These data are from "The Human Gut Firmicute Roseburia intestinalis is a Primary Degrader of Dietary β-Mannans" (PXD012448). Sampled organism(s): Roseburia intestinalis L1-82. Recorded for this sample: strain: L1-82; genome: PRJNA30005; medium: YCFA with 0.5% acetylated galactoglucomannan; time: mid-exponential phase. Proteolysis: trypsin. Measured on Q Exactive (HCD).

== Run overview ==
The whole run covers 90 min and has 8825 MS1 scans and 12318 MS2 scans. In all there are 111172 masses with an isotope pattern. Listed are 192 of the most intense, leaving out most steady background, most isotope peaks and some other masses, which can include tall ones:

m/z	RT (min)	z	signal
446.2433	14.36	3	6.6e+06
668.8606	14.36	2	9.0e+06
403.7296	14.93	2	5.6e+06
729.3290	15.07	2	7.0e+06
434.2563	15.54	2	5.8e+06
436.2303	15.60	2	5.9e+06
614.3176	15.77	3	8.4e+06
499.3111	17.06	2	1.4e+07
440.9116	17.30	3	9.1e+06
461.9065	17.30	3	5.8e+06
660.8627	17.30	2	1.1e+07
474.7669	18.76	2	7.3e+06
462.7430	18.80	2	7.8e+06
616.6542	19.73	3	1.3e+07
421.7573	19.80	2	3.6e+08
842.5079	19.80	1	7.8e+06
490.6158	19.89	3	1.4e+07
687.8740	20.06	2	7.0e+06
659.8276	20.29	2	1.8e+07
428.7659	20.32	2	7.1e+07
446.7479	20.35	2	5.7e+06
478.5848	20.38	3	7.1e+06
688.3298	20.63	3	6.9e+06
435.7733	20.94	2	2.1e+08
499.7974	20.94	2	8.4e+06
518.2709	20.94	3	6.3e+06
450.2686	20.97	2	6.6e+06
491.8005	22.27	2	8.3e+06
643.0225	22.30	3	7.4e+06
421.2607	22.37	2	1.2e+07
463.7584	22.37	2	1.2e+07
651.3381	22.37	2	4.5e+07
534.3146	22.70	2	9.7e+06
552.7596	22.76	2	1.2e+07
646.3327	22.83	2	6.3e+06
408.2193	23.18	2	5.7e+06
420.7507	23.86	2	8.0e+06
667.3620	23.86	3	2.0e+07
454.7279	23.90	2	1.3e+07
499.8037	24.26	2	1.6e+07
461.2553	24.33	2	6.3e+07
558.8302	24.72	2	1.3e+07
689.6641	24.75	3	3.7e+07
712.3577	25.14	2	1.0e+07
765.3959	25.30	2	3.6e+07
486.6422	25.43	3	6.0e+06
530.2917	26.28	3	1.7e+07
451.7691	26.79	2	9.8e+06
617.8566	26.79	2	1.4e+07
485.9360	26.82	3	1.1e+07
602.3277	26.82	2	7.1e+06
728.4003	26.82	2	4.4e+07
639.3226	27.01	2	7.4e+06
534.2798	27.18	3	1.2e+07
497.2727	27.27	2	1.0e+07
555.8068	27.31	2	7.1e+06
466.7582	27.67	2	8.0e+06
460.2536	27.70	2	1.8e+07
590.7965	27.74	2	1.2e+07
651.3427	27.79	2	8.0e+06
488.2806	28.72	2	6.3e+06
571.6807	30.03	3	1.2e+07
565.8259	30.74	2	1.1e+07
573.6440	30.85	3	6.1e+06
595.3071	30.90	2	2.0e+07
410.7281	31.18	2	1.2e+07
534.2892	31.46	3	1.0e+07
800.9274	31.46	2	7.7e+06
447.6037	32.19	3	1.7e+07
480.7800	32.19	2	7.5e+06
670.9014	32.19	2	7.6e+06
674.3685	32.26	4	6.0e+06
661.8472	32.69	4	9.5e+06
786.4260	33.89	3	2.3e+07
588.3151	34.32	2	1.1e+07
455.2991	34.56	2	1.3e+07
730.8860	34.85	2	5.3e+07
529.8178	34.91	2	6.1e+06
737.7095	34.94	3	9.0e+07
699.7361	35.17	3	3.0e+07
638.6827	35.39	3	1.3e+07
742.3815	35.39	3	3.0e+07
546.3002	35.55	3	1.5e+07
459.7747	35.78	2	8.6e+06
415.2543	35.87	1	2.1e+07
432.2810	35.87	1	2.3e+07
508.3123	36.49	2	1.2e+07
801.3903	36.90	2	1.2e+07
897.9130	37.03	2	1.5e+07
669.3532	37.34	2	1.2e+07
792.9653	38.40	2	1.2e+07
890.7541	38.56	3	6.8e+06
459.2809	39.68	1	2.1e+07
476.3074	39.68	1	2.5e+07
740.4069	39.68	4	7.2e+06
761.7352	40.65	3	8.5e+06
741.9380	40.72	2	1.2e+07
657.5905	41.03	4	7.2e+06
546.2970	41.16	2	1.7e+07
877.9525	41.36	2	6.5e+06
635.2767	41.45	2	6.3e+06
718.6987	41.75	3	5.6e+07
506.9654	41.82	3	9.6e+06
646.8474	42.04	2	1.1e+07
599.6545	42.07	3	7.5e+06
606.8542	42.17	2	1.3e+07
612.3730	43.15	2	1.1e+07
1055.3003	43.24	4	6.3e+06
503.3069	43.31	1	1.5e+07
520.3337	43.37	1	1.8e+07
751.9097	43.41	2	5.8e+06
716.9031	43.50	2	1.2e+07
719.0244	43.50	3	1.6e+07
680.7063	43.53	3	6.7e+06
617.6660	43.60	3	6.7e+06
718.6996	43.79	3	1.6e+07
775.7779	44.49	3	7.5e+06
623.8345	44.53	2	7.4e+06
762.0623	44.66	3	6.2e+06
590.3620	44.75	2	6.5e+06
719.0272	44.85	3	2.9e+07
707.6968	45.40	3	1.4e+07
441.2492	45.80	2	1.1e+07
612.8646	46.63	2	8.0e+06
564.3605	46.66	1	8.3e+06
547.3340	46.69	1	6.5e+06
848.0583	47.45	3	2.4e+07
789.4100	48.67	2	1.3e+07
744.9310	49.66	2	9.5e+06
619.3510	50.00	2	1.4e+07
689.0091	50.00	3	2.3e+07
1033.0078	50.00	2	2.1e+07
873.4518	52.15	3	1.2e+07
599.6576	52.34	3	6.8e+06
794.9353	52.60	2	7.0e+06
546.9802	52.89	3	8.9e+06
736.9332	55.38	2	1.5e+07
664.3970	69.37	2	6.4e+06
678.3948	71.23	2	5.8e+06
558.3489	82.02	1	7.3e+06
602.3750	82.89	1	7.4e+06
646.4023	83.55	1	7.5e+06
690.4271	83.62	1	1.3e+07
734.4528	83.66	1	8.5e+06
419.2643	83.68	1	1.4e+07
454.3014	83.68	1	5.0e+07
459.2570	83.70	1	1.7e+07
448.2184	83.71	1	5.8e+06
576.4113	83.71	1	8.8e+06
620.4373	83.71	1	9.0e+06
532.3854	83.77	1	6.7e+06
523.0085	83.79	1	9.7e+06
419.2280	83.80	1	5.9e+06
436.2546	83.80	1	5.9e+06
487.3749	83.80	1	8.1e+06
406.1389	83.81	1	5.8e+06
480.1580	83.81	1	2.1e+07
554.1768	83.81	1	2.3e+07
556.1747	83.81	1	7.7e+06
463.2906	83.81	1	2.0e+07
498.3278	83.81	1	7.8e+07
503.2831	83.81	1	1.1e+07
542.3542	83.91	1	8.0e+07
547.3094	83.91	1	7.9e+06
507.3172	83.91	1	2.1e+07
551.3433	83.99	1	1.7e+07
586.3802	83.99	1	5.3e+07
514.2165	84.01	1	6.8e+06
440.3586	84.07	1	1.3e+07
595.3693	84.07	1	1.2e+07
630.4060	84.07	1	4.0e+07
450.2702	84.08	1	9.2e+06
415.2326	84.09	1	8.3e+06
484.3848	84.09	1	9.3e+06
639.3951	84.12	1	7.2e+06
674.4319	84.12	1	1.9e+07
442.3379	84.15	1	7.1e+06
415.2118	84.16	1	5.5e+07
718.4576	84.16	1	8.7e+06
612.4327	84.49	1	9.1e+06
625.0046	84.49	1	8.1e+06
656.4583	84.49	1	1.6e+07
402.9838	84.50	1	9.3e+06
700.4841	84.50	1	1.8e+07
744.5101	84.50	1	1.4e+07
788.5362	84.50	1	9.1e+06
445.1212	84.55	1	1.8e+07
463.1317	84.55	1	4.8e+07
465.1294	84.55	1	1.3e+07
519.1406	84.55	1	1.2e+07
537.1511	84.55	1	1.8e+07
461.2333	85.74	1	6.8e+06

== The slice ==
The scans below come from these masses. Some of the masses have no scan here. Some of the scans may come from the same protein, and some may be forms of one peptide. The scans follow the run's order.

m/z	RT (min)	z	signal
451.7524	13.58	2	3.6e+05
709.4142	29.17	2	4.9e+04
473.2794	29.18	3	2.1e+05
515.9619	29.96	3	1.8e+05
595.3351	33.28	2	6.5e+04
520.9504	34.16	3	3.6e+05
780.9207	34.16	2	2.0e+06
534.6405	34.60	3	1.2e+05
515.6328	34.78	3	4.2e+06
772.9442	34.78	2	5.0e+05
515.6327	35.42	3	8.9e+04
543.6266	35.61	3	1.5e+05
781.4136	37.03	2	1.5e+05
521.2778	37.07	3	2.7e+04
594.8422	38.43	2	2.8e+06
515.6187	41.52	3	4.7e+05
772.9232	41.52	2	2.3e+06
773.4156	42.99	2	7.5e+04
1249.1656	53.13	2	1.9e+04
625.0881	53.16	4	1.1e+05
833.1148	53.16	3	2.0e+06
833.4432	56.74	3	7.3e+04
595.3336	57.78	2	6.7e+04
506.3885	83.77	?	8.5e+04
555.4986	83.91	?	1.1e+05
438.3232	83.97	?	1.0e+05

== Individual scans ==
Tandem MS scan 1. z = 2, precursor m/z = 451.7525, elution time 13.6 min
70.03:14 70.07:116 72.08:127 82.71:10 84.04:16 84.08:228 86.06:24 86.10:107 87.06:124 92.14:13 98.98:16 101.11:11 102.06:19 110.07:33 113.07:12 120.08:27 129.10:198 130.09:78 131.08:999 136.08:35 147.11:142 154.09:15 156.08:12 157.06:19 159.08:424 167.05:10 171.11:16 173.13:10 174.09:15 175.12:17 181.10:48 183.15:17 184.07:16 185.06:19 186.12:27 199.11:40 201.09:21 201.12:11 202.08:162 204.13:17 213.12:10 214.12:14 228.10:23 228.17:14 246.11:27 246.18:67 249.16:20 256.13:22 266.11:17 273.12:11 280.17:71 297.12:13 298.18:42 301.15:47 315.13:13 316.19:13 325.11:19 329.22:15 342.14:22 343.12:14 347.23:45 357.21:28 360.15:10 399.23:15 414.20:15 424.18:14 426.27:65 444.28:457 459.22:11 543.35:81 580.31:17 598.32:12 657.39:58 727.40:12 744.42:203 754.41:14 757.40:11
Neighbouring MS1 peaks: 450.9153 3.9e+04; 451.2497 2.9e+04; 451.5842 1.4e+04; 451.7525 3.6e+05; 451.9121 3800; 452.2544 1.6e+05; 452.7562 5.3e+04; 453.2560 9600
Best match: SASNVPTVK
Chance of being right: 0.99
Not ruled out: n/a
Peaks accounted for: 147.11 (y1+); 246.18 (y2+); 347.23 (y3+); 444.28 (y4+); 543.35 (y5+); 657.39 (y6+); 744.42 (y7+); 159.08 (b2+); 246.11 (b3+); 360.15 (b4+); 459.22 (b5+); 129.10 (y1-H2O+); 130.09 (y1-NH3+); 228.17 (y2-H2O+); 329.22 (y3-H2O+); 426.27 (y4-H2O+); 727.40 (y7-NH3+); 399.23 (y8-H2O++); 228.10 (b3-H2O+); 342.14 (b4-H2O+); 343.12 (b4-NH3+); 131.08 (a2+); 171.11 (internal-PT-CO); 173.13 (internal-TV-CO); 174.09 (internal-SN-CO); 181.10 (internal-PT-H2O); 184.07 (internal-SN-H2O); 186.12 (internal-NV-CO); 199.11 (internal-PT); 201.12 (internal-TV); 202.08 (internal-SN); 214.12 (internal-NV); 273.12 (internal-ASN); 280.17 (internal-VPT-H2O); 298.18 (internal-VPT); 301.15 (internal-SNV); 70.07 (imm. P); 72.08 (imm. V); 84.08 (imm. K-NH3); 87.06 (imm. N); 101.11 (imm. K)

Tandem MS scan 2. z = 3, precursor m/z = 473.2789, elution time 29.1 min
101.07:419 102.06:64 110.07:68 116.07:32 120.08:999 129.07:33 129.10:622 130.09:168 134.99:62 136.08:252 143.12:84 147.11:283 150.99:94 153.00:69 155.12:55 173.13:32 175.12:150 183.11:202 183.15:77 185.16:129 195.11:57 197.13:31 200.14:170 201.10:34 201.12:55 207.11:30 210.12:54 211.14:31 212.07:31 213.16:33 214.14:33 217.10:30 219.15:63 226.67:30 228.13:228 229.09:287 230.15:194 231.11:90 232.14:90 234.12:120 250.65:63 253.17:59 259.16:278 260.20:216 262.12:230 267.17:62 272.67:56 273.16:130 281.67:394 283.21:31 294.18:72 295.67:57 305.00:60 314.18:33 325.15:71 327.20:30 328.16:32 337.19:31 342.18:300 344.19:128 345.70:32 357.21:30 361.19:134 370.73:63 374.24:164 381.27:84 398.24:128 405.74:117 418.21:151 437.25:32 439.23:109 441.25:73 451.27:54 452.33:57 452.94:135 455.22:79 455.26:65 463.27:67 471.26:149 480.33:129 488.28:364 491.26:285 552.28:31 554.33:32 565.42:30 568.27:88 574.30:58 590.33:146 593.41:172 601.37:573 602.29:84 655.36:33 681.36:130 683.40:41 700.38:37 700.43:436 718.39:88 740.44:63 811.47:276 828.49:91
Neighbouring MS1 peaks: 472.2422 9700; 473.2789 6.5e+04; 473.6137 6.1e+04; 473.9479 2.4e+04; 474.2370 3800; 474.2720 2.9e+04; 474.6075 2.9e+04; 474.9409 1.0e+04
Best match: TKNFVQVLNNLK
Chance of being right: 0.99
Not ruled out: n/a
Peaks accounted for: 147.11 (y1+); 260.20 (y2+); 374.24 (y3+); 488.28 (y4+); 601.37 (y5+); 700.43 (y6+); 828.49 (y7+); 230.15 (b2+); 344.19 (b3+); 491.26 (b4+); 590.33 (b5+); 295.67 (b5++); 718.39 (b6+); 129.10 (y1-H2O+); 130.09 (y1-NH3+); 357.21 (y3-NH3+); 471.26 (y4-NH3+); 811.47 (y7-NH3+); 700.38 (b6-H2O+); 463.27 (a4+); 327.20 (internal-VQV); 342.18 (internal-LNN); 361.19 (internal-NFV); 441.25 (internal-VLNN); 455.26 (internal-QVLN); 101.07 (imm. Q); 120.08 (imm. F)

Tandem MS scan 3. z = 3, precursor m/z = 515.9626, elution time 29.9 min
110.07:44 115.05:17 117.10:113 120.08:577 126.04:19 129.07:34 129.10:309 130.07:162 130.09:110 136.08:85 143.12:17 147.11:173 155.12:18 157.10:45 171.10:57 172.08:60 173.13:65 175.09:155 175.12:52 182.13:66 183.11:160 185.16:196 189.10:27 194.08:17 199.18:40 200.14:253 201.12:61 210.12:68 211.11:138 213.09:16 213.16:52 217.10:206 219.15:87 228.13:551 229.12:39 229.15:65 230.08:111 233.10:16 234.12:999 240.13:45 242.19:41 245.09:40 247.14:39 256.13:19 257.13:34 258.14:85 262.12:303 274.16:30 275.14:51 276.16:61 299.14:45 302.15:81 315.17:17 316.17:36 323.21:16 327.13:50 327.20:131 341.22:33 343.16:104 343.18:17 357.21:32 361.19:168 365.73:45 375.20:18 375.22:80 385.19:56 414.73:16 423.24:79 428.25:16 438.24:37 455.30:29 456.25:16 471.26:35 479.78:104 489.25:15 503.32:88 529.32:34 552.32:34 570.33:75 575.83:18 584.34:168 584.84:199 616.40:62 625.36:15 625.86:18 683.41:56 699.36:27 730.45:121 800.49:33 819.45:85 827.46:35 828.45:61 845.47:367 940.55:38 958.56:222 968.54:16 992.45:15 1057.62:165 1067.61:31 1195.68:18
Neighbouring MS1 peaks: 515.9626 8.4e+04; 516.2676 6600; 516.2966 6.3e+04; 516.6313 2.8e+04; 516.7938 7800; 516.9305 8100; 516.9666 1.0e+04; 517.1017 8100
Best match: NFVQVLN[Deamidated]NLKVEK
Chance of being right: 0.99
Not ruled out: n/a
Peaks accounted for: 147.11 (y1+); 276.16 (y2+); 375.22 (y3+); 503.32 (y4+); 616.40 (y5+); 730.45 (y6+); 365.73 (y6++); 845.47 (y7+); 423.24 (y7++); 958.56 (y8+); 479.78 (y8++); 1057.62 (y9+); 529.32 (y9++); 262.12 (b2+); 361.19 (b3+); 489.25 (b4+); 129.10 (y1-H2O+); 130.09 (y1-NH3+); 258.14 (y2-H2O+); 357.21 (y3-H2O+); 827.46 (y7-H2O+); 828.45 (y7-NH3+); 414.73 (y7-NH3++); 940.55 (y8-H2O+); 584.34 (y10-H2O++); 584.84 (y10-NH3++); 245.09 (b2-NH3+); 343.18 (b3-H2O+); 234.12 (a2+); 185.16 (internal-VL-CO); 200.14 (internal-VQ-CO); 201.12 (internal-LN[Deamidated]-CO); 213.16 (internal-VL); 219.15 (internal-FV-CO); 228.13 (internal-VQ); 229.12 (internal-LN[Deamidated]); 230.08 (internal-N[Deamidated]N); 242.19 (internal-LK); 247.14 (internal-FV); 327.20 (internal-VQV); 341.22 (internal-QVL); 343.16 (internal-LN[Deamidated]N); 375.20 (internal-FVQ); 455.30 (internal-NLKV); 456.25 (internal-QVLN[Deamidated]); 471.26 (internal-N[Deamidated]NLK); 120.08 (imm. F)

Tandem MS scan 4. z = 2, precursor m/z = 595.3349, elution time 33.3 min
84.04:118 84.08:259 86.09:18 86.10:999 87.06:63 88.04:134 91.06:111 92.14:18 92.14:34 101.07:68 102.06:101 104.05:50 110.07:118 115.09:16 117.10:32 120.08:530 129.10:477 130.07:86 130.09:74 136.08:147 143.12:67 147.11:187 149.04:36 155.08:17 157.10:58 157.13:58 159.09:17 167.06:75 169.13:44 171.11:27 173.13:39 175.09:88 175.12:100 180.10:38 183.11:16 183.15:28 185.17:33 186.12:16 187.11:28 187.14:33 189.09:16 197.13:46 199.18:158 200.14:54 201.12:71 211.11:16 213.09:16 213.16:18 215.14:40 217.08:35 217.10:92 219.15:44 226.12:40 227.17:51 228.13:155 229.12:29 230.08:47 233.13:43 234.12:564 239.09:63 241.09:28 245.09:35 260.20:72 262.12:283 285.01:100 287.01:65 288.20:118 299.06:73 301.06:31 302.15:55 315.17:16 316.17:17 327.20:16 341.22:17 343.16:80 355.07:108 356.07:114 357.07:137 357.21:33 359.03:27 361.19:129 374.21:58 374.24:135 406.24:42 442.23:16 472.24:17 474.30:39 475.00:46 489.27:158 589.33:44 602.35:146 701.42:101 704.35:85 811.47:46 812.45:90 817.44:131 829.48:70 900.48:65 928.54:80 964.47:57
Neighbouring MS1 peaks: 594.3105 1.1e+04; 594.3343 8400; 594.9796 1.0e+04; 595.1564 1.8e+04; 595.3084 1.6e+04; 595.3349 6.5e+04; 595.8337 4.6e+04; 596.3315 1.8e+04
Compared with scan 3, the neutral mass is about 356.21 Da lighter. Recurring here: that scan's b2+, b3+ and y1+. Shifted by that mass: that scan's y5+ to 260.20 (y2+ here), y6+ to 374.24 (y3+ here), y7+ to 489.27 (y4+ here), y8+ to 602.35 (y5+ here), y9+ to 701.42 (y6+ here).
Best match: NFVQVLN[Deamidated]NLK
Chance of being right: 0.98
Not ruled out: n/a
Peaks accounted for: 147.11 (y1+); 260.20 (y2+); 374.24 (y3+); 489.27 (y4+); 602.35 (y5+); 701.42 (y6+); 829.48 (y7+); 928.54 (y8+); 262.12 (b2+); 361.19 (b3+); 129.10 (y1-H2O+); 130.09 (y1-NH3+); 357.21 (y3-NH3+); 472.24 (y4-NH3+); 812.45 (y7-NH3+); 245.09 (b2-NH3+); 87.06 (a1+); 234.12 (a2+); 185.17 (internal-VL-CO); 200.14 (internal-VQ-CO); 201.12 (internal-LN[Deamidated]-CO); 213.16 (internal-VL); 228.13 (internal-VQ); 229.12 (internal-LN[Deamidated]); 230.08 (internal-N[Deamidated]N); 327.20 (internal-VQV); 341.22 (internal-QVL); 343.16 (internal-LN[Deamidated]N); 442.23 (internal-VLN[Deamidated]N); 84.04 (imm. Q-NH3); 84.08 (imm. K-NH3); 86.10 (imm. L/I); 101.07 (imm. Q); 120.08 (imm. F)

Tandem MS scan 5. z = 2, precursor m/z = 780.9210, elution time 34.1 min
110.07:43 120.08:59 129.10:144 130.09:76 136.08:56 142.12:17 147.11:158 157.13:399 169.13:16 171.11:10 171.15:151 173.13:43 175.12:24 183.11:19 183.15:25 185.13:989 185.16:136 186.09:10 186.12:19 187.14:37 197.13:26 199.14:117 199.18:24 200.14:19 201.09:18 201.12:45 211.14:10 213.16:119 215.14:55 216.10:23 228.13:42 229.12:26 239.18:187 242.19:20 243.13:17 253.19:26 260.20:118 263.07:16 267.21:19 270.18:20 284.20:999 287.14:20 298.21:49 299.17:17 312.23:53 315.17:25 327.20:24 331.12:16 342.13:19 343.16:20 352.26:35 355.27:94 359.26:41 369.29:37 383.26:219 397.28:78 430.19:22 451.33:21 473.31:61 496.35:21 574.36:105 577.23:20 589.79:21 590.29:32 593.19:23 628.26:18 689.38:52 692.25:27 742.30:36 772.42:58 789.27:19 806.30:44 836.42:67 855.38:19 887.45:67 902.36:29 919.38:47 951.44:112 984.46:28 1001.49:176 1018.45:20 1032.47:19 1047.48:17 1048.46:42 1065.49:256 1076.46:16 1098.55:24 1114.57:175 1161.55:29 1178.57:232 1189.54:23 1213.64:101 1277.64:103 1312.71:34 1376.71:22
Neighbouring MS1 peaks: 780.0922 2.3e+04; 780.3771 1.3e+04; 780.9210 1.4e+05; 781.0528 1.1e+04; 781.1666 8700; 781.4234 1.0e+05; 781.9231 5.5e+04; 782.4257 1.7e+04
Best match: ALVVLNDM[Oxidation]DTNVIK
Chance of being right: 0.99
Not ruled out: n/a
Peaks accounted for: 147.11 (y1+); 260.20 (y2+); 359.26 (y3+); 473.31 (y4+); 574.36 (y5+); 689.38 (y6+); 836.42 (y7+); 951.44 (y8+); 1065.49 (y9+); 1178.57 (y10+); 589.79 (y10++); 1277.64 (y11+); 1376.71 (y12+); 185.13 (b2+); 284.20 (b3+); 383.26 (b4+); 496.35 (b5+); 129.10 (y1-H2O+); 130.09 (y1-NH3+); 242.19 (y2-H2O+); 772.42 (y7-CH4SO+); 887.45 (y8-CH4SO+); 1001.49 (y9-CH4SO+); 1047.48 (y9-H2O+); 1048.46 (y9-NH3+); 1114.57 (y10-CH4SO+); 1161.55 (y10-NH3+); 1213.64 (y11-CH4SO+); 1312.71 (y12-CH4SO+); 157.13 (a2+); 355.27 (a4+); 171.15 (internal-VV-CO); 185.16 (internal-LV-CO); 199.14 (internal-VV); 200.14 (internal-LN-CO); 213.16 (internal-LV); 216.10 (internal-TN); 228.13 (internal-LN); 263.07 (internal-DM[Oxidation]); 312.23 (internal-LVV); 315.17 (internal-TNV); 327.20 (internal-VLN); 331.12 (internal-DTN); 343.16 (internal-LND); 430.19 (internal-DTNV)

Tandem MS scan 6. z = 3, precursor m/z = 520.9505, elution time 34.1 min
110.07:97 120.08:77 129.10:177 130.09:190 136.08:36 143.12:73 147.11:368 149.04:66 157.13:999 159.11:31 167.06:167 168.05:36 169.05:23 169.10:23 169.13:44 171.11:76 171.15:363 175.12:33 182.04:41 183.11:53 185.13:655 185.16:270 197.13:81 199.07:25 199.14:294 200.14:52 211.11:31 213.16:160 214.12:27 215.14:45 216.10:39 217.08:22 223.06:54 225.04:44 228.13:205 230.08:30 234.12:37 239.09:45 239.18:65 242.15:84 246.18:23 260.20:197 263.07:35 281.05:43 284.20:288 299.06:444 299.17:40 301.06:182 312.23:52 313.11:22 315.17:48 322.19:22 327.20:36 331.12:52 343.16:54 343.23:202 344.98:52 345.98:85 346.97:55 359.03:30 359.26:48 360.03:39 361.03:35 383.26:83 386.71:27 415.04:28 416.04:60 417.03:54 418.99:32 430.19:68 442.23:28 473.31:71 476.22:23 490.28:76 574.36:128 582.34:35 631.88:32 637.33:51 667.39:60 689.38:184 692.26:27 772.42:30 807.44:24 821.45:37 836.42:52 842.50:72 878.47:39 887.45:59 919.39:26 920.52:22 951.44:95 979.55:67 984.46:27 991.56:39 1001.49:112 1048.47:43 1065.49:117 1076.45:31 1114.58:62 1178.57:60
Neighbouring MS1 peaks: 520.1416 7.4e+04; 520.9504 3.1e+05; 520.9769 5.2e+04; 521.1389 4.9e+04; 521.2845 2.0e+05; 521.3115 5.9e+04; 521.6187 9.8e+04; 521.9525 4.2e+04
The same neutral mass as scan 5, in a different charge state and at about the same time. The peaks in common include that scan's y3+, y4+, y5+, y6+, y7+, y8+, y9+ and y10+.
Best match: ALVVLNDM[Oxidation]DTNVIK
Chance of being right: 0.99
Not ruled out: n/a
Peaks accounted for: 147.11 (y1+); 260.20 (y2+); 359.26 (y3+); 473.31 (y4+); 574.36 (y5+); 689.38 (y6+); 836.42 (y7+); 951.44 (y8+); 476.22 (y8++); 1065.49 (y9+); 1178.57 (y10+); 185.13 (b2+); 284.20 (b3+); 383.26 (b4+); 129.10 (y1-H2O+); 130.09 (y1-NH3+); 772.42 (y7-CH4SO+); 887.45 (y8-CH4SO+); 1001.49 (y9-CH4SO+); 1114.58 (y10-CH4SO+); 157.13 (a2+); 312.23 (internal-LVV); 313.11 (internal-DTN-H2O); 315.17 (internal-TNV); 327.20 (internal-VLN); 331.12 (internal-DTN); 343.16 (internal-LND); 430.19 (internal-DTNV); 442.23 (internal-VLND)

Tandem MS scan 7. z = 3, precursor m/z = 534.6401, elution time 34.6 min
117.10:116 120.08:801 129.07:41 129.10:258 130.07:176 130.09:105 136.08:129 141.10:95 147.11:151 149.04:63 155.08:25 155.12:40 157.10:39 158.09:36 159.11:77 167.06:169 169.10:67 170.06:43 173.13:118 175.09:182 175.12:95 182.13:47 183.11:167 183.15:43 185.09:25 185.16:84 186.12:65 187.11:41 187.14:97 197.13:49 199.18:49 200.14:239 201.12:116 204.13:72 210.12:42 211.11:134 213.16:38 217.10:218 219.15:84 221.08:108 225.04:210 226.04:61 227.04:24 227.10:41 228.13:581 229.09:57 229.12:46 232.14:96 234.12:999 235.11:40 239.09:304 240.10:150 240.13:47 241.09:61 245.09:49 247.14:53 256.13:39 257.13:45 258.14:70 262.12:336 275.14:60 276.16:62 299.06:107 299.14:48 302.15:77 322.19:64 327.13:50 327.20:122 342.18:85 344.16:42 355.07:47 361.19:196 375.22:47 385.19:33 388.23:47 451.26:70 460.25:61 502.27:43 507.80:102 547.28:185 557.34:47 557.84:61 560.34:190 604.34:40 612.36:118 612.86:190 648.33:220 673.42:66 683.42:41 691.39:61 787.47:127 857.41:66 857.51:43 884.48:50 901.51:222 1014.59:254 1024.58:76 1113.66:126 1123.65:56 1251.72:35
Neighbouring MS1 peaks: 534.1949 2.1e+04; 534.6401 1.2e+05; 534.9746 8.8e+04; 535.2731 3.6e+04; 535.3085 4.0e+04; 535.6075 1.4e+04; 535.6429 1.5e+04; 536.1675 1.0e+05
Compared with scan 3, the neutral mass is about 56.03 Da heavier. Recurring here: scan 3's b2+, b3+, y1+, y2+ and y3+. Moved by the same mass, divided by the ion's charge: scan 3's y7+ to 901.51, y7++ to 451.26, y8+ to 1014.59, y8++ to 507.80, y9+ to 1113.66.
Best match: NFVQVLNNLK[Carbamidomethyl]VEK
Chance of being right: 0.75
Not ruled out: n/a
Peaks accounted for: 147.11 (y1+); 276.16 (y2+); 375.22 (y3+); 560.34 (y4+); 673.42 (y5+); 787.47 (y6+); 901.51 (y7+); 451.26 (y7++); 1014.59 (y8+); 507.80 (y8++); 1113.66 (y9+); 557.34 (y9++); 262.12 (b2+); 361.19 (b3+); 129.10 (y1-H2O+); 130.09 (y1-NH3+); 258.14 (y2-H2O+); 884.48 (y7-NH3+); 612.36 (y10-H2O++); 612.86 (y10-NH3++); 245.09 (b2-NH3+); 344.16 (b3-NH3+); 234.12 (a2+); 327.20 (internal-VQV); 342.18 (internal-LNN); 120.08 (imm. F); 557.84 (y9++ 13C)

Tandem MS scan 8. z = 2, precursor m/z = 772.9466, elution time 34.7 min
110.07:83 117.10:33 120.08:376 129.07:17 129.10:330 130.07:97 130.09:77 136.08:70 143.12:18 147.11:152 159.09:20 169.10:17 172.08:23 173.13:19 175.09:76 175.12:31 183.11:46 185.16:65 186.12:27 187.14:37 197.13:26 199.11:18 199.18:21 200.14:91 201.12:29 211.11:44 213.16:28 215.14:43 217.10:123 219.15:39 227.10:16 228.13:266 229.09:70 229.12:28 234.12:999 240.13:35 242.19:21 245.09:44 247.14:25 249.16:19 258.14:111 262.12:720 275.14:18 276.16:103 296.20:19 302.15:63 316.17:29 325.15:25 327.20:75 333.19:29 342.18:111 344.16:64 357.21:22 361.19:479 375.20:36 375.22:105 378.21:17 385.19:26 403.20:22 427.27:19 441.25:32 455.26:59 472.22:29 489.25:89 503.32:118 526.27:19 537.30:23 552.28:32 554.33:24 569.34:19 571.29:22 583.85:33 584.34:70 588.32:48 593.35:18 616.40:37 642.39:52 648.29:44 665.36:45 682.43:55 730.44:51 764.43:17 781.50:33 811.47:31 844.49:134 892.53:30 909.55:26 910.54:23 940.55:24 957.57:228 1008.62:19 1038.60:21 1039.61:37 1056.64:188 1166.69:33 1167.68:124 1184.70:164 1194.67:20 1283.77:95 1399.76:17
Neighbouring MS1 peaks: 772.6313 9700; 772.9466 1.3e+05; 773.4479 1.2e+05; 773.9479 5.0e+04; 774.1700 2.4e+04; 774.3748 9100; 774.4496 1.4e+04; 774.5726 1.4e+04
Against scan 3, this peptide measures about 0.99 Da lighter. Shared peaks include scan 3's b3+, b4+, y1+, y2+, y3+, y4+, y5+ and y6+. Moved by the same mass: scan 3's y7+ to 844.49, y8+ to 957.57, y9+ to 1056.64.
Best match: NFVQVLNNLKVEK
Chance of being right: 0.99
Not ruled out: n/a
Peaks accounted for: 147.11 (y1+); 276.16 (y2+); 375.22 (y3+); 503.32 (y4+); 616.40 (y5+); 730.44 (y6+); 844.49 (y7+); 957.57 (y8+); 1056.64 (y9+); 1184.70 (y10+); 1283.77 (y11+); 642.39 (y11++); 262.12 (b2+); 361.19 (b3+); 489.25 (b4+); 588.32 (b5+); 129.10 (y1-H2O+); 130.09 (y1-NH3+); 258.14 (y2-H2O+); 357.21 (y3-H2O+); 940.55 (y8-NH3+); 1039.61 (y9-NH3+); 1166.69 (y10-H2O+); 1167.68 (y10-NH3+); 583.85 (y10-H2O++); 584.34 (y10-NH3++); 245.09 (b2-NH3+); 344.16 (b3-NH3+); 472.22 (b4-NH3+); 571.29 (b5-NH3+); 234.12 (a2+); 333.19 (a3+); 764.43 (parent-NH3++); 185.16 (internal-VL-CO); 200.14 (internal-VQ-CO); 201.12 (internal-VE-CO); 211.11 (internal-VE-H2O); 213.16 (internal-VL); 219.15 (internal-FV-CO); 228.13 (internal-VQ); 229.09 (internal-NN); 229.12 (internal-VE); 242.19 (internal-LK); 247.14 (internal-FV); 327.20 (internal-VQV); 342.18 (internal-LNN); 375.20 (internal-FVQ); 441.25 (internal-VLNN); 455.26 (internal-QVLN); 120.08 (imm. F)

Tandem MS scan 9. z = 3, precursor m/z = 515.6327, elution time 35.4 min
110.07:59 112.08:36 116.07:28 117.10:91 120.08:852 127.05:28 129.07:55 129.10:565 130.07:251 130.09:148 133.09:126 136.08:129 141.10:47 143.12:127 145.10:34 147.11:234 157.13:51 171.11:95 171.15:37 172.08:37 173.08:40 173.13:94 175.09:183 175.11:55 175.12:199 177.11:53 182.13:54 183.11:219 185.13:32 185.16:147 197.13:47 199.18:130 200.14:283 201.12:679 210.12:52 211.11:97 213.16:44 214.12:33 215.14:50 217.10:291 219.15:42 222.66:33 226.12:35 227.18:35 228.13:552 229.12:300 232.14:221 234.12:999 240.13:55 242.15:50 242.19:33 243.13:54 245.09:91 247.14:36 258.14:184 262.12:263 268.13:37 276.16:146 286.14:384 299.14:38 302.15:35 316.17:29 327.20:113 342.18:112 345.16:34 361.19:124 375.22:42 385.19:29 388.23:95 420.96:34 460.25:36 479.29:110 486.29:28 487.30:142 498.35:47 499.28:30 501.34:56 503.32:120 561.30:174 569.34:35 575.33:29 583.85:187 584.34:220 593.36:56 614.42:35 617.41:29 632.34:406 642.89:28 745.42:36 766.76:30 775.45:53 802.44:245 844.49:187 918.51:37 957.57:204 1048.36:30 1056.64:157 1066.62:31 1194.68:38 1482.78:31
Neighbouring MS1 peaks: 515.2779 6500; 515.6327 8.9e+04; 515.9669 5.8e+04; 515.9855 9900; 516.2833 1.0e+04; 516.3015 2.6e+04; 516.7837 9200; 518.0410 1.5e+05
The same neutral mass as scan 8, at another charge. Recurring here: scan 8's b3+, y1+, y2+, y3+, y4+, y7+, y8+ and y9+.
Best match: NFVQVLNNLKVEK
Chance of being right: 0.99
Not ruled out: n/a
Peaks accounted for: 147.11 (y1+); 276.16 (y2+); 375.22 (y3+); 503.32 (y4+); 844.49 (y7+); 957.57 (y8+); 479.29 (y8++); 1056.64 (y9+); 262.12 (b2+); 361.19 (b3+); 129.10 (y1-H2O+); 130.09 (y1-NH3+); 258.14 (y2-H2O+); 486.29 (y4-NH3+); 583.85 (y10-H2O++); 584.34 (y10-NH3++); 245.09 (b2-NH3+); 234.12 (a2+); 327.20 (internal-VQV); 342.18 (internal-LNN); 120.08 (imm. F)

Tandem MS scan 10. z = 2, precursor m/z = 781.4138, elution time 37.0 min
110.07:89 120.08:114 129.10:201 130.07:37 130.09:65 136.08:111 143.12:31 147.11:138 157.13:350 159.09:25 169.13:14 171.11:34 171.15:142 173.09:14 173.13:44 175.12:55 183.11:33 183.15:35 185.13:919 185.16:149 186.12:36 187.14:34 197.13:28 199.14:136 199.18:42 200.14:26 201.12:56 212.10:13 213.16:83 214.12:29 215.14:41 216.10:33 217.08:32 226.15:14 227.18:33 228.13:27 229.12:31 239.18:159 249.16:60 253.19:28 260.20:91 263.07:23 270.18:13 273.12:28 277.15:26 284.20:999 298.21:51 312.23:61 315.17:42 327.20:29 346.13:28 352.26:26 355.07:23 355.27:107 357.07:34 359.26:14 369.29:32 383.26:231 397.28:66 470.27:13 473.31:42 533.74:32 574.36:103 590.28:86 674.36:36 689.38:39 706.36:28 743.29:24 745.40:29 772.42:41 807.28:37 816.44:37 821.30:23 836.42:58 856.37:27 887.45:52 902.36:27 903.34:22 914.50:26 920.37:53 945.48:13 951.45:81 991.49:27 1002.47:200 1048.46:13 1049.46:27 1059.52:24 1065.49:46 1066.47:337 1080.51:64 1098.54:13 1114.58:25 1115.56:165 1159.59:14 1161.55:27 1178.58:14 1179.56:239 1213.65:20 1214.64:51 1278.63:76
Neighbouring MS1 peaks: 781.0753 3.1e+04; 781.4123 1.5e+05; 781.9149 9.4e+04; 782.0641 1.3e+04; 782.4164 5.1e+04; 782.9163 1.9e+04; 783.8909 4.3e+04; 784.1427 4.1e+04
Against scan 6, this peptide measures about 0.98 Da heavier. Shared peaks include scan 6's y1+, y2+, y3+, y4+, y5+, y6+, y7+ and y8+. Moved by the same mass: scan 6's y9+ to 1066.47, y10+ to 1179.56.
Best match: ALVVLN[Deamidated]DM[Oxidation]DTNVIK
Chance of being right: 0.99
Not ruled out: n/a
Peaks accounted for: 147.11 (y1+); 260.20 (y2+); 359.26 (y3+); 473.31 (y4+); 574.36 (y5+); 689.38 (y6+); 836.42 (y7+); 951.45 (y8+); 1066.47 (y9+); 533.74 (y9++); 1179.56 (y10+); 590.28 (y10++); 1278.63 (y11+); 185.13 (b2+); 284.20 (b3+); 383.26 (b4+); 129.10 (y1-H2O+); 130.09 (y1-NH3+); 772.42 (y7-CH4SO+); 887.45 (y8-CH4SO+); 1002.47 (y9-CH4SO+); 1048.46 (y9-H2O+); 1115.56 (y10-CH4SO+); 1161.55 (y10-H2O+); 157.13 (a2+); 355.27 (a4+); 171.15 (internal-VV-CO); 185.16 (internal-LV-CO); 186.12 (internal-NV-CO); 199.14 (internal-VV); 201.12 (internal-LN[Deamidated]-CO); 213.16 (internal-LV); 214.12 (internal-NV); 216.10 (internal-TN); 217.08 (internal-DT); 229.12 (internal-LN[Deamidated]); 263.07 (internal-DM[Oxidation]); 312.23 (internal-LVV); 315.17 (internal-TNV); 327.20 (internal-NVI)

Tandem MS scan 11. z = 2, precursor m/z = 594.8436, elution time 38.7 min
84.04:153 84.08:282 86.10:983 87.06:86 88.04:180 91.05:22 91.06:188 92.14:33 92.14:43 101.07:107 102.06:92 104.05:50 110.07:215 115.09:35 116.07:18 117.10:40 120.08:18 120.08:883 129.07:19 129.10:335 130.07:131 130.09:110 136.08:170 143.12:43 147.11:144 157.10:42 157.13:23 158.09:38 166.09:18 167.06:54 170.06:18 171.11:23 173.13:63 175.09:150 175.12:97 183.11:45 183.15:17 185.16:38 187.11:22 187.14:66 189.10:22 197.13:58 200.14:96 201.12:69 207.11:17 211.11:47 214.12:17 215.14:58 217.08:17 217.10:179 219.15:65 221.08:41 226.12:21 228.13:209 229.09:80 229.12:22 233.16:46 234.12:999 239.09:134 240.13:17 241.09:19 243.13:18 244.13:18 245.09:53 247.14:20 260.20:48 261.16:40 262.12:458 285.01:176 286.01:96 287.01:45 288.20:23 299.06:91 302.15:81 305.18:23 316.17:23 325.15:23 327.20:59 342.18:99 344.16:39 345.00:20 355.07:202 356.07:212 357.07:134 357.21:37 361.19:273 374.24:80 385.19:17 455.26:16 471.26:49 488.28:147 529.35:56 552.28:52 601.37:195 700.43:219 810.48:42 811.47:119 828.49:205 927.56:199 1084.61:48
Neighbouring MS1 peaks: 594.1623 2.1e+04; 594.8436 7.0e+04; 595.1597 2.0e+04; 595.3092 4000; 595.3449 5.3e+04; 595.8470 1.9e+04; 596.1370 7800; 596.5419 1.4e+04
Compared with scan 4, this peptide measures about 0.98 Da lighter. Shared peaks include that scan's b2+, b3+, y1+, y2+ and y3+. Moved by the same mass: scan 4's y4+ to 488.28, y5+ to 601.37, y6+ to 700.43, y7+ to 828.49, y8+ to 927.56.
Best match: NFVQVLNNLK
Chance of being right: 0.99
Not ruled out: n/a
Peaks accounted for: 147.11 (y1+); 260.20 (y2+); 374.24 (y3+); 488.28 (y4+); 601.37 (y5+); 700.43 (y6+); 828.49 (y7+); 927.56 (y8+); 262.12 (b2+); 361.19 (b3+); 129.10 (y1-H2O+); 130.09 (y1-NH3+); 357.21 (y3-NH3+); 471.26 (y4-NH3+); 811.47 (y7-NH3+); 245.09 (b2-NH3+); 344.16 (b3-NH3+); 87.06 (a1+); 234.12 (a2+); 200.14 (internal-VQ-CO); 219.15 (internal-FV-CO); 228.13 (internal-VQ); 229.09 (internal-NN); 247.14 (internal-FV); 327.20 (internal-VQV); 342.18 (internal-LNN); 455.26 (internal-QVLN); 84.04 (imm. Q-NH3); 84.08 (imm. K-NH3); 86.10 (imm. L/I); 101.07 (imm. Q); 120.08 (imm. F)

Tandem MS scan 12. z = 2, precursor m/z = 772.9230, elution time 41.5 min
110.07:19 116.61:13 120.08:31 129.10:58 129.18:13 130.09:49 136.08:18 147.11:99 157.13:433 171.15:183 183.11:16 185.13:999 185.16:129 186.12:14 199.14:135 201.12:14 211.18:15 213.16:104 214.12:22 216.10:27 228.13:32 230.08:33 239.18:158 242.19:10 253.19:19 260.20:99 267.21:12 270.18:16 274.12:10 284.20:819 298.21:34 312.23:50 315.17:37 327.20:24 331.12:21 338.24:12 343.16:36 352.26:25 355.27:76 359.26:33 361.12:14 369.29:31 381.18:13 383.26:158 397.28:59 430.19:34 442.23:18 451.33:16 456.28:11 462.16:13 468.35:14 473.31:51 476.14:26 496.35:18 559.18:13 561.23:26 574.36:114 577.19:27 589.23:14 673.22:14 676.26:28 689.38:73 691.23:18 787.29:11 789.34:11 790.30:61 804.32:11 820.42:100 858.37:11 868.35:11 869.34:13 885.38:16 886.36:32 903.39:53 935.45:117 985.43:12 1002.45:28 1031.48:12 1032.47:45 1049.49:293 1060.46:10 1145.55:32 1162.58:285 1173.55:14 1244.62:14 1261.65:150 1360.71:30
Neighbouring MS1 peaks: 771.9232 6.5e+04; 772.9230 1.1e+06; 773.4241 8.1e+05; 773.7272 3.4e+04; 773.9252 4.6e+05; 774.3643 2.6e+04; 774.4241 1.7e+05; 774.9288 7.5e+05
Relative to scan 5, this peptide measures about 16.00 Da lighter. Recurring here: scan 5's b4+, b5+, y1+, y2+, y3+, y4+, y5+ and y6+. Moved by the same mass: scan 5's y7+ to 820.42, y8+ to 935.45, y9+ to 1049.49, y10+ to 1162.58, y11+ to 1261.65.
Best match: ALVVLNDMDTNVIK
Chance of being right: 0.99
Not ruled out: n/a
Peaks accounted for: 147.11 (y1+); 260.20 (y2+); 359.26 (y3+); 473.31 (y4+); 574.36 (y5+); 689.38 (y6+); 820.42 (y7+); 935.45 (y8+); 1049.49 (y9+); 1162.58 (y10+); 1261.65 (y11+); 1360.71 (y12+); 185.13 (b2+); 284.20 (b3+); 383.26 (b4+); 496.35 (b5+); 129.10 (y1-H2O+); 130.09 (y1-NH3+); 242.19 (y2-H2O+); 456.28 (y4-NH3+); 1031.48 (y9-H2O+); 1032.47 (y9-NH3+); 1145.55 (y10-NH3+); 1244.62 (y11-NH3+); 157.13 (a2+); 355.27 (a4+); 468.35 (a5+); 171.15 (internal-VV-CO); 185.16 (internal-LV-CO); 186.12 (internal-NV-CO); 199.14 (internal-VV); 213.16 (internal-LV); 214.12 (internal-NV); 216.10 (internal-TN); 228.13 (internal-LN); 230.08 (internal-ND); 312.23 (internal-LVV); 315.17 (internal-TNV); 327.20 (internal-VLN); 331.12 (internal-DTN); 343.16 (internal-LND); 361.12 (internal-NDM); 430.19 (internal-DTNV); 442.23 (internal-VLND); 462.16 (internal-MDTN); 476.14 (internal-NDMD)

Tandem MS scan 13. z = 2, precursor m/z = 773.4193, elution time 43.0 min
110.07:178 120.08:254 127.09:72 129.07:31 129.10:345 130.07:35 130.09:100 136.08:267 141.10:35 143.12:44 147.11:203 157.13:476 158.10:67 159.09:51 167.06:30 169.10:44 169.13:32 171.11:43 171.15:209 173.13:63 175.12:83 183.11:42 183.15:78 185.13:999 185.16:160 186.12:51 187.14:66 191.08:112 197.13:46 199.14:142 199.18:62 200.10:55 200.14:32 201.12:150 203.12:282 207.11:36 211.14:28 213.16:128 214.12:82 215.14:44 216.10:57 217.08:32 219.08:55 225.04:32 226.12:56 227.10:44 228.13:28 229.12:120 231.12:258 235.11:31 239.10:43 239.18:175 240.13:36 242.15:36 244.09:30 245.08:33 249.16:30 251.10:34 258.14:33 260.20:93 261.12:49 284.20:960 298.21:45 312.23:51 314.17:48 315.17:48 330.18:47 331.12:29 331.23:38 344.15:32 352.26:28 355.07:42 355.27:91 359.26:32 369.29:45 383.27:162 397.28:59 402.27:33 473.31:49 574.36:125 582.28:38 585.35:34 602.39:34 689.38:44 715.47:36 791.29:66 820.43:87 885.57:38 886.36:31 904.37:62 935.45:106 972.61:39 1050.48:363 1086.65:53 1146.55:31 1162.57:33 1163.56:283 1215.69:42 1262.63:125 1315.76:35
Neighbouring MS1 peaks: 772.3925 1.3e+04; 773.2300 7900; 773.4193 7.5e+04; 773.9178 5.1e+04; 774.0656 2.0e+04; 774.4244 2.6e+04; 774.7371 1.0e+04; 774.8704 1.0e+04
Against scan 12, this peptide measures about 0.99 Da heavier. Recurring here: that scan's y1+, y2+, y3+, y4+, y5+, y6+, y7+ and y8+. Shifted by that mass: that scan's y9+ to 1050.48, y10+ to 1163.56, y11+ to 1262.63.
Best match: ALVVLN[Deamidated]DMDTNVIK
Chance of being right: 0.99
Not ruled out: n/a
Peaks accounted for: 147.11 (y1+); 260.20 (y2+); 359.26 (y3+); 473.31 (y4+); 574.36 (y5+); 689.38 (y6+); 820.43 (y7+); 935.45 (y8+); 1050.48 (y9+); 1163.56 (y10+); 582.28 (y10++); 1262.63 (y11+); 185.13 (b2+); 284.20 (b3+); 383.27 (b4+); 129.10 (y1-H2O+); 130.09 (y1-NH3+); 157.13 (a2+); 355.27 (a4+); 171.15 (internal-VV-CO); 185.16 (internal-LV-CO); 186.12 (internal-NV-CO); 199.14 (internal-VV); 201.12 (internal-LN[Deamidated]-CO); 213.16 (internal-LV); 214.12 (internal-NV); 216.10 (internal-TN); 217.08 (internal-DT); 229.12 (internal-LN[Deamidated]); 312.23 (internal-LVV); 315.17 (internal-TNV); 331.12 (internal-DTN); 344.15 (internal-LN[Deamidated]D)

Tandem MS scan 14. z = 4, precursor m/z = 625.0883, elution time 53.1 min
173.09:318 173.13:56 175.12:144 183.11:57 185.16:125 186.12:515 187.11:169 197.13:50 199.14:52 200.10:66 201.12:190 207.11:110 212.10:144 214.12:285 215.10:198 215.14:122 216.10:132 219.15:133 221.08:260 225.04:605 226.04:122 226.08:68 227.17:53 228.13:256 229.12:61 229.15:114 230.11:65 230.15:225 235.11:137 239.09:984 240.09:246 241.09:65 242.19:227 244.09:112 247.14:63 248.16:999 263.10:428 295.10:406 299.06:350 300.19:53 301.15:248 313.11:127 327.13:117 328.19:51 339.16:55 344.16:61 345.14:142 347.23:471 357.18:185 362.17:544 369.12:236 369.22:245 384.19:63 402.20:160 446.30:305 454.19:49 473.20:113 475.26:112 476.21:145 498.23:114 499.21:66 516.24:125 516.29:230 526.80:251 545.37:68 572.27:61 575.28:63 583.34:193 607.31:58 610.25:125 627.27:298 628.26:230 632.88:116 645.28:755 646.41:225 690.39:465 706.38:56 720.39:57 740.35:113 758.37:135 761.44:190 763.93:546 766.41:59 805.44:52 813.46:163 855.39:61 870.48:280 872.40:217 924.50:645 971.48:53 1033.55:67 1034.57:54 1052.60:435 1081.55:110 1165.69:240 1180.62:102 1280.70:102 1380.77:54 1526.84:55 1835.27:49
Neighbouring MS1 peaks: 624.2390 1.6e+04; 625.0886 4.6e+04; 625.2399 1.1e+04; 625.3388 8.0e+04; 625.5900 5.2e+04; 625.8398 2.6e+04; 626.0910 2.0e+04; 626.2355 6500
Best match: TAQTNELNVFDVLKYDTVVVTK
Chance of being right: 0.99
Not ruled out: n/a
Peaks accounted for: 248.16 (y2+); 347.23 (y3+); 446.30 (y4+); 545.37 (y5+); 646.41 (y6+); 761.44 (y7+); 924.50 (y8+); 1052.60 (y9+); 526.80 (y9++); 1165.69 (y10+); 583.34 (y10++); 632.88 (y11++); 690.39 (y12++); 1526.84 (y13+); 763.93 (y13++); 813.46 (y14++); 870.48 (y15++); 173.09 (b2+); 301.15 (b3+); 402.20 (b4+); 516.24 (b5+); 645.28 (b6+); 758.37 (b7+); 872.40 (b8+); 971.48 (b9+); 230.15 (y2-H2O+); 215.14 (y4-NH3++); 384.19 (b4-H2O+); 498.23 (b5-H2O+); 499.21 (b5-NH3+); 627.27 (b6-H2O+); 628.26 (b6-NH3+); 740.35 (b7-H2O+); 855.39 (b8-NH3+); 173.13 (internal-TV-CO); 183.11 (internal-TV-H2O); 186.12 (internal-NV-CO); 187.11 (internal-DV-CO); 199.14 (internal-VV); 200.10 (internal-AQ); 201.12 (internal-TV); 212.10 (internal-QT-H2O); 214.12 (internal-NV); 215.10 (internal-DV); 216.10 (internal-TN); 219.15 (internal-VF-CO); 226.08 (internal-NE-H2O); 228.13 (internal-LN); 230.11 (internal-QT); 235.11 (internal-FD-CO); 242.19 (internal-LK); 244.09 (internal-NE); 247.14 (internal-VF); 263.10 (internal-FD); 300.19 (internal-TVV); 327.13 (internal-TNE-H2O); 328.19 (internal-DVL); 339.16 (internal-NEL-H2O); 344.16 (internal-QTN); 345.14 (internal-TNE); 357.18 (internal-NEL); 362.17 (internal-VFD); 473.20 (internal-QTNE); 475.26 (internal-FDVL); 476.21 (internal-NVFD)

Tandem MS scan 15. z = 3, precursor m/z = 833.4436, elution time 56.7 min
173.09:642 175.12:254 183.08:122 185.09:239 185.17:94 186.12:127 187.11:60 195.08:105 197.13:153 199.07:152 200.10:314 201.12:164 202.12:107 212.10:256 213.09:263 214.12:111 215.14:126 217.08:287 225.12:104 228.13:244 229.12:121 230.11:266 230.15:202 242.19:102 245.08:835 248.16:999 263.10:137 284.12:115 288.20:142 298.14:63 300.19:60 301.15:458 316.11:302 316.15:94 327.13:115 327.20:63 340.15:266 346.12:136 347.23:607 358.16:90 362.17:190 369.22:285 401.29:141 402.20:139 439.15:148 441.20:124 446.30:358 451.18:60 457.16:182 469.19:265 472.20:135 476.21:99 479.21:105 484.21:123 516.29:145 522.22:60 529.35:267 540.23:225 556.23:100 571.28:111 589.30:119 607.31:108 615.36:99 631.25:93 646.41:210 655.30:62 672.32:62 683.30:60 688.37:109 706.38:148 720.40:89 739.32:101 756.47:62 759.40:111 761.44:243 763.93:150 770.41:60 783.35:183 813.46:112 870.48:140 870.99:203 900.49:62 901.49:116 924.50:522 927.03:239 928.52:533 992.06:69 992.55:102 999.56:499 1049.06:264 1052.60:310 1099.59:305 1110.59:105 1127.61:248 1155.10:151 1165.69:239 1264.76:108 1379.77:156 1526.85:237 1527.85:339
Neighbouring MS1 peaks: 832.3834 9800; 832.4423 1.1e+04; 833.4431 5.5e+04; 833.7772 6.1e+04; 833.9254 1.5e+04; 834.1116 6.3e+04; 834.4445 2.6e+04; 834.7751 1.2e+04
Against scan 14, this peptide measures about 0.98 Da heavier. Recurring here: scan 14's y7+, y8+, y9+, y10+, y13+, y13++, y14++ and y15++.
Best match: TAQTN[Deamidated]ELNVFDVLKYDTVVVTK
Chance of being right: 0.90
Not ruled out: n/a
Peaks accounted for: 248.16 (y2+); 347.23 (y3+); 446.30 (y4+); 646.41 (y6+); 761.44 (y7+); 924.50 (y8+); 1052.60 (y9+); 1165.69 (y10+); 1264.76 (y11+); 1379.77 (y12+); 1526.85 (y13+); 763.93 (y13++); 813.46 (y14++); 870.48 (y15++); 927.03 (y16++); 1049.06 (y18++); 1099.59 (y19++); 173.09 (b2+); 301.15 (b3+); 402.20 (b4+); 230.15 (y2-H2O+); 215.14 (y4-NH3++); 1155.10 (y20-NH3++); 284.12 (b3-NH3+); 298.14 (internal-DTV-H2O); 300.19 (internal-TVV); 316.15 (internal-DTV); 327.20 (internal-LNV); 340.15 (internal-N[Deamidated]EL-H2O); 346.12 (internal-TN[Deamidated]E); 358.16 (internal-N[Deamidated]EL); 362.17 (internal-VFD); 472.20 (internal-N[Deamidated]ELN); 476.21 (internal-NVFD); 479.21 (internal-YDTV); 870.99 (y15++ 13C); 1527.85 (y13+ 13C)

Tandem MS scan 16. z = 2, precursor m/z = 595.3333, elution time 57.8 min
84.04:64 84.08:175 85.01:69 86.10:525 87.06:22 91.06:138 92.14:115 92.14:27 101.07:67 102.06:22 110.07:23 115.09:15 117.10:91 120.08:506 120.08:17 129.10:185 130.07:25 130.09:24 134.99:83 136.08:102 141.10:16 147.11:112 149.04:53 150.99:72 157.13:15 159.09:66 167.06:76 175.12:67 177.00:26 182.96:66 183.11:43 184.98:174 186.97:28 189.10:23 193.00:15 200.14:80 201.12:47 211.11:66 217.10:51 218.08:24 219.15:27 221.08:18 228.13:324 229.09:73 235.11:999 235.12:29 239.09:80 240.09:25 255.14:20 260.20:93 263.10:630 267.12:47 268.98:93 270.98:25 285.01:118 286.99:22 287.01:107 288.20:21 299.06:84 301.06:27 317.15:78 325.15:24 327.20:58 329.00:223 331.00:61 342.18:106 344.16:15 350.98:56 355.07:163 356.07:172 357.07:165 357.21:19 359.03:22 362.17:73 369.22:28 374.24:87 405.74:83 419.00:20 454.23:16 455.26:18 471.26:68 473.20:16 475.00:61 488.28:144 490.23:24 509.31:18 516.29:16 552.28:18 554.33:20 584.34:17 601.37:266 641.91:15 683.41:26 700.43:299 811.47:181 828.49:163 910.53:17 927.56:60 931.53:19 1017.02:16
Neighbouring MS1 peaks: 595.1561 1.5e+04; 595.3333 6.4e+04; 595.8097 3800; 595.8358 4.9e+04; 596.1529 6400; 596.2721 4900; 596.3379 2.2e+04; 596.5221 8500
Same precursor as scan 4, but 25 min later. A modification may sit on another residue here, which would move the fragments between the two sites. Recurring here: scan 4's y1+, y2+ and y3+.
Best match: N[Deamidated]FVQVLNNLK
Chance of being right: 0.98
Not ruled out: n/a
Peaks accounted for: 147.11 (y1+); 260.20 (y2+); 374.24 (y3+); 488.28 (y4+); 601.37 (y5+); 700.43 (y6+); 828.49 (y7+); 927.56 (y8+); 263.10 (b2+); 362.17 (b3+); 490.23 (b4+); 129.10 (y1-H2O+); 130.09 (y1-NH3+); 357.21 (y3-NH3+); 471.26 (y4-NH3+); 584.34 (y5-NH3+); 683.41 (y6-NH3+); 811.47 (y7-NH3+); 910.53 (y8-NH3+); 344.16 (b3-H2O+); 473.20 (b4-NH3+); 235.11 (a2+); 200.14 (internal-VQ-CO); 228.13 (internal-VQ); 229.09 (internal-NN); 327.20 (internal-VQV); 342.18 (internal-LNN); 455.26 (internal-QVLN); 84.04 (imm. Q-NH3); 84.08 (imm. K-NH3); 86.10 (imm. L/I); 87.06 (imm. N); 101.07 (imm. Q); 120.08 (imm. F)

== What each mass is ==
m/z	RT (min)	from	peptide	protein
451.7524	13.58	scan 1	SASNVPTVK	rplD
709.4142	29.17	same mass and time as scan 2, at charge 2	TKNFVQVLNNLK	rplD
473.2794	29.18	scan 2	TKNFVQVLNNLK	rplD
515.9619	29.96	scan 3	NFVQVLN[Deamidated]NLKVEK	rplD
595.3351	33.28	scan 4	NFVQVLN[Deamidated]NLK	rplD
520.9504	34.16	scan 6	ALVVLNDM[Oxidation]DTNVIK	rplD
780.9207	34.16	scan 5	ALVVLNDM[Oxidation]DTNVIK	rplD
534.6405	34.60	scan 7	NFVQVLNNLK[Carbamidomethyl]VEK (uncertain)	rplD, if the peptide is right
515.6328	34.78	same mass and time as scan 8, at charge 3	NFVQVLNNLKVEK	rplD
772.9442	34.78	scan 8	NFVQVLNNLKVEK	rplD
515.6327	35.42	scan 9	NFVQVLNNLKVEK	rplD
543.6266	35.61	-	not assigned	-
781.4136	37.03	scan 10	ALVVLN[Deamidated]DM[Oxidation]DTNVIK	rplD
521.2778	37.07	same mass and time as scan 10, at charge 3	ALVVLN[Deamidated]DM[Oxidation]DTNVIK	rplD
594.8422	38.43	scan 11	NFVQVLNNLK	rplD
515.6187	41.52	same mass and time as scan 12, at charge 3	ALVVLNDMDTNVIK	rplD
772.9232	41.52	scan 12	ALVVLNDMDTNVIK	rplD
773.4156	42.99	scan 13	ALVVLN[Deamidated]DMDTNVIK	rplD
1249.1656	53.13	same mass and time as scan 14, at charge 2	TAQTNELNVFDVLKYDTVVVTK	rplD
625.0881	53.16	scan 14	TAQTNELNVFDVLKYDTVVVTK	rplD
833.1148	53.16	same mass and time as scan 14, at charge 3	TAQTNELNVFDVLKYDTVVVTK	rplD
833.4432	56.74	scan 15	TAQTN[Deamidated]ELNVFDVLKYDTVVVTK	rplD
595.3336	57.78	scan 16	N[Deamidated]FVQVLNNLK	rplD
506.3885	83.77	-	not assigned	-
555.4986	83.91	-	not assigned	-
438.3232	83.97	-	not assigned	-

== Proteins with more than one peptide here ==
- Scans 1, 2, 3, 4, 5, 6, 8, 9, 10, 11, 12, 13, 14, 15 and 16: 6 peptides of Large ribosomal subunit protein uL4 (rplD, C7GD04). These scans cover residues 136-195 of its 206 residues. Scan 7 may belong here too.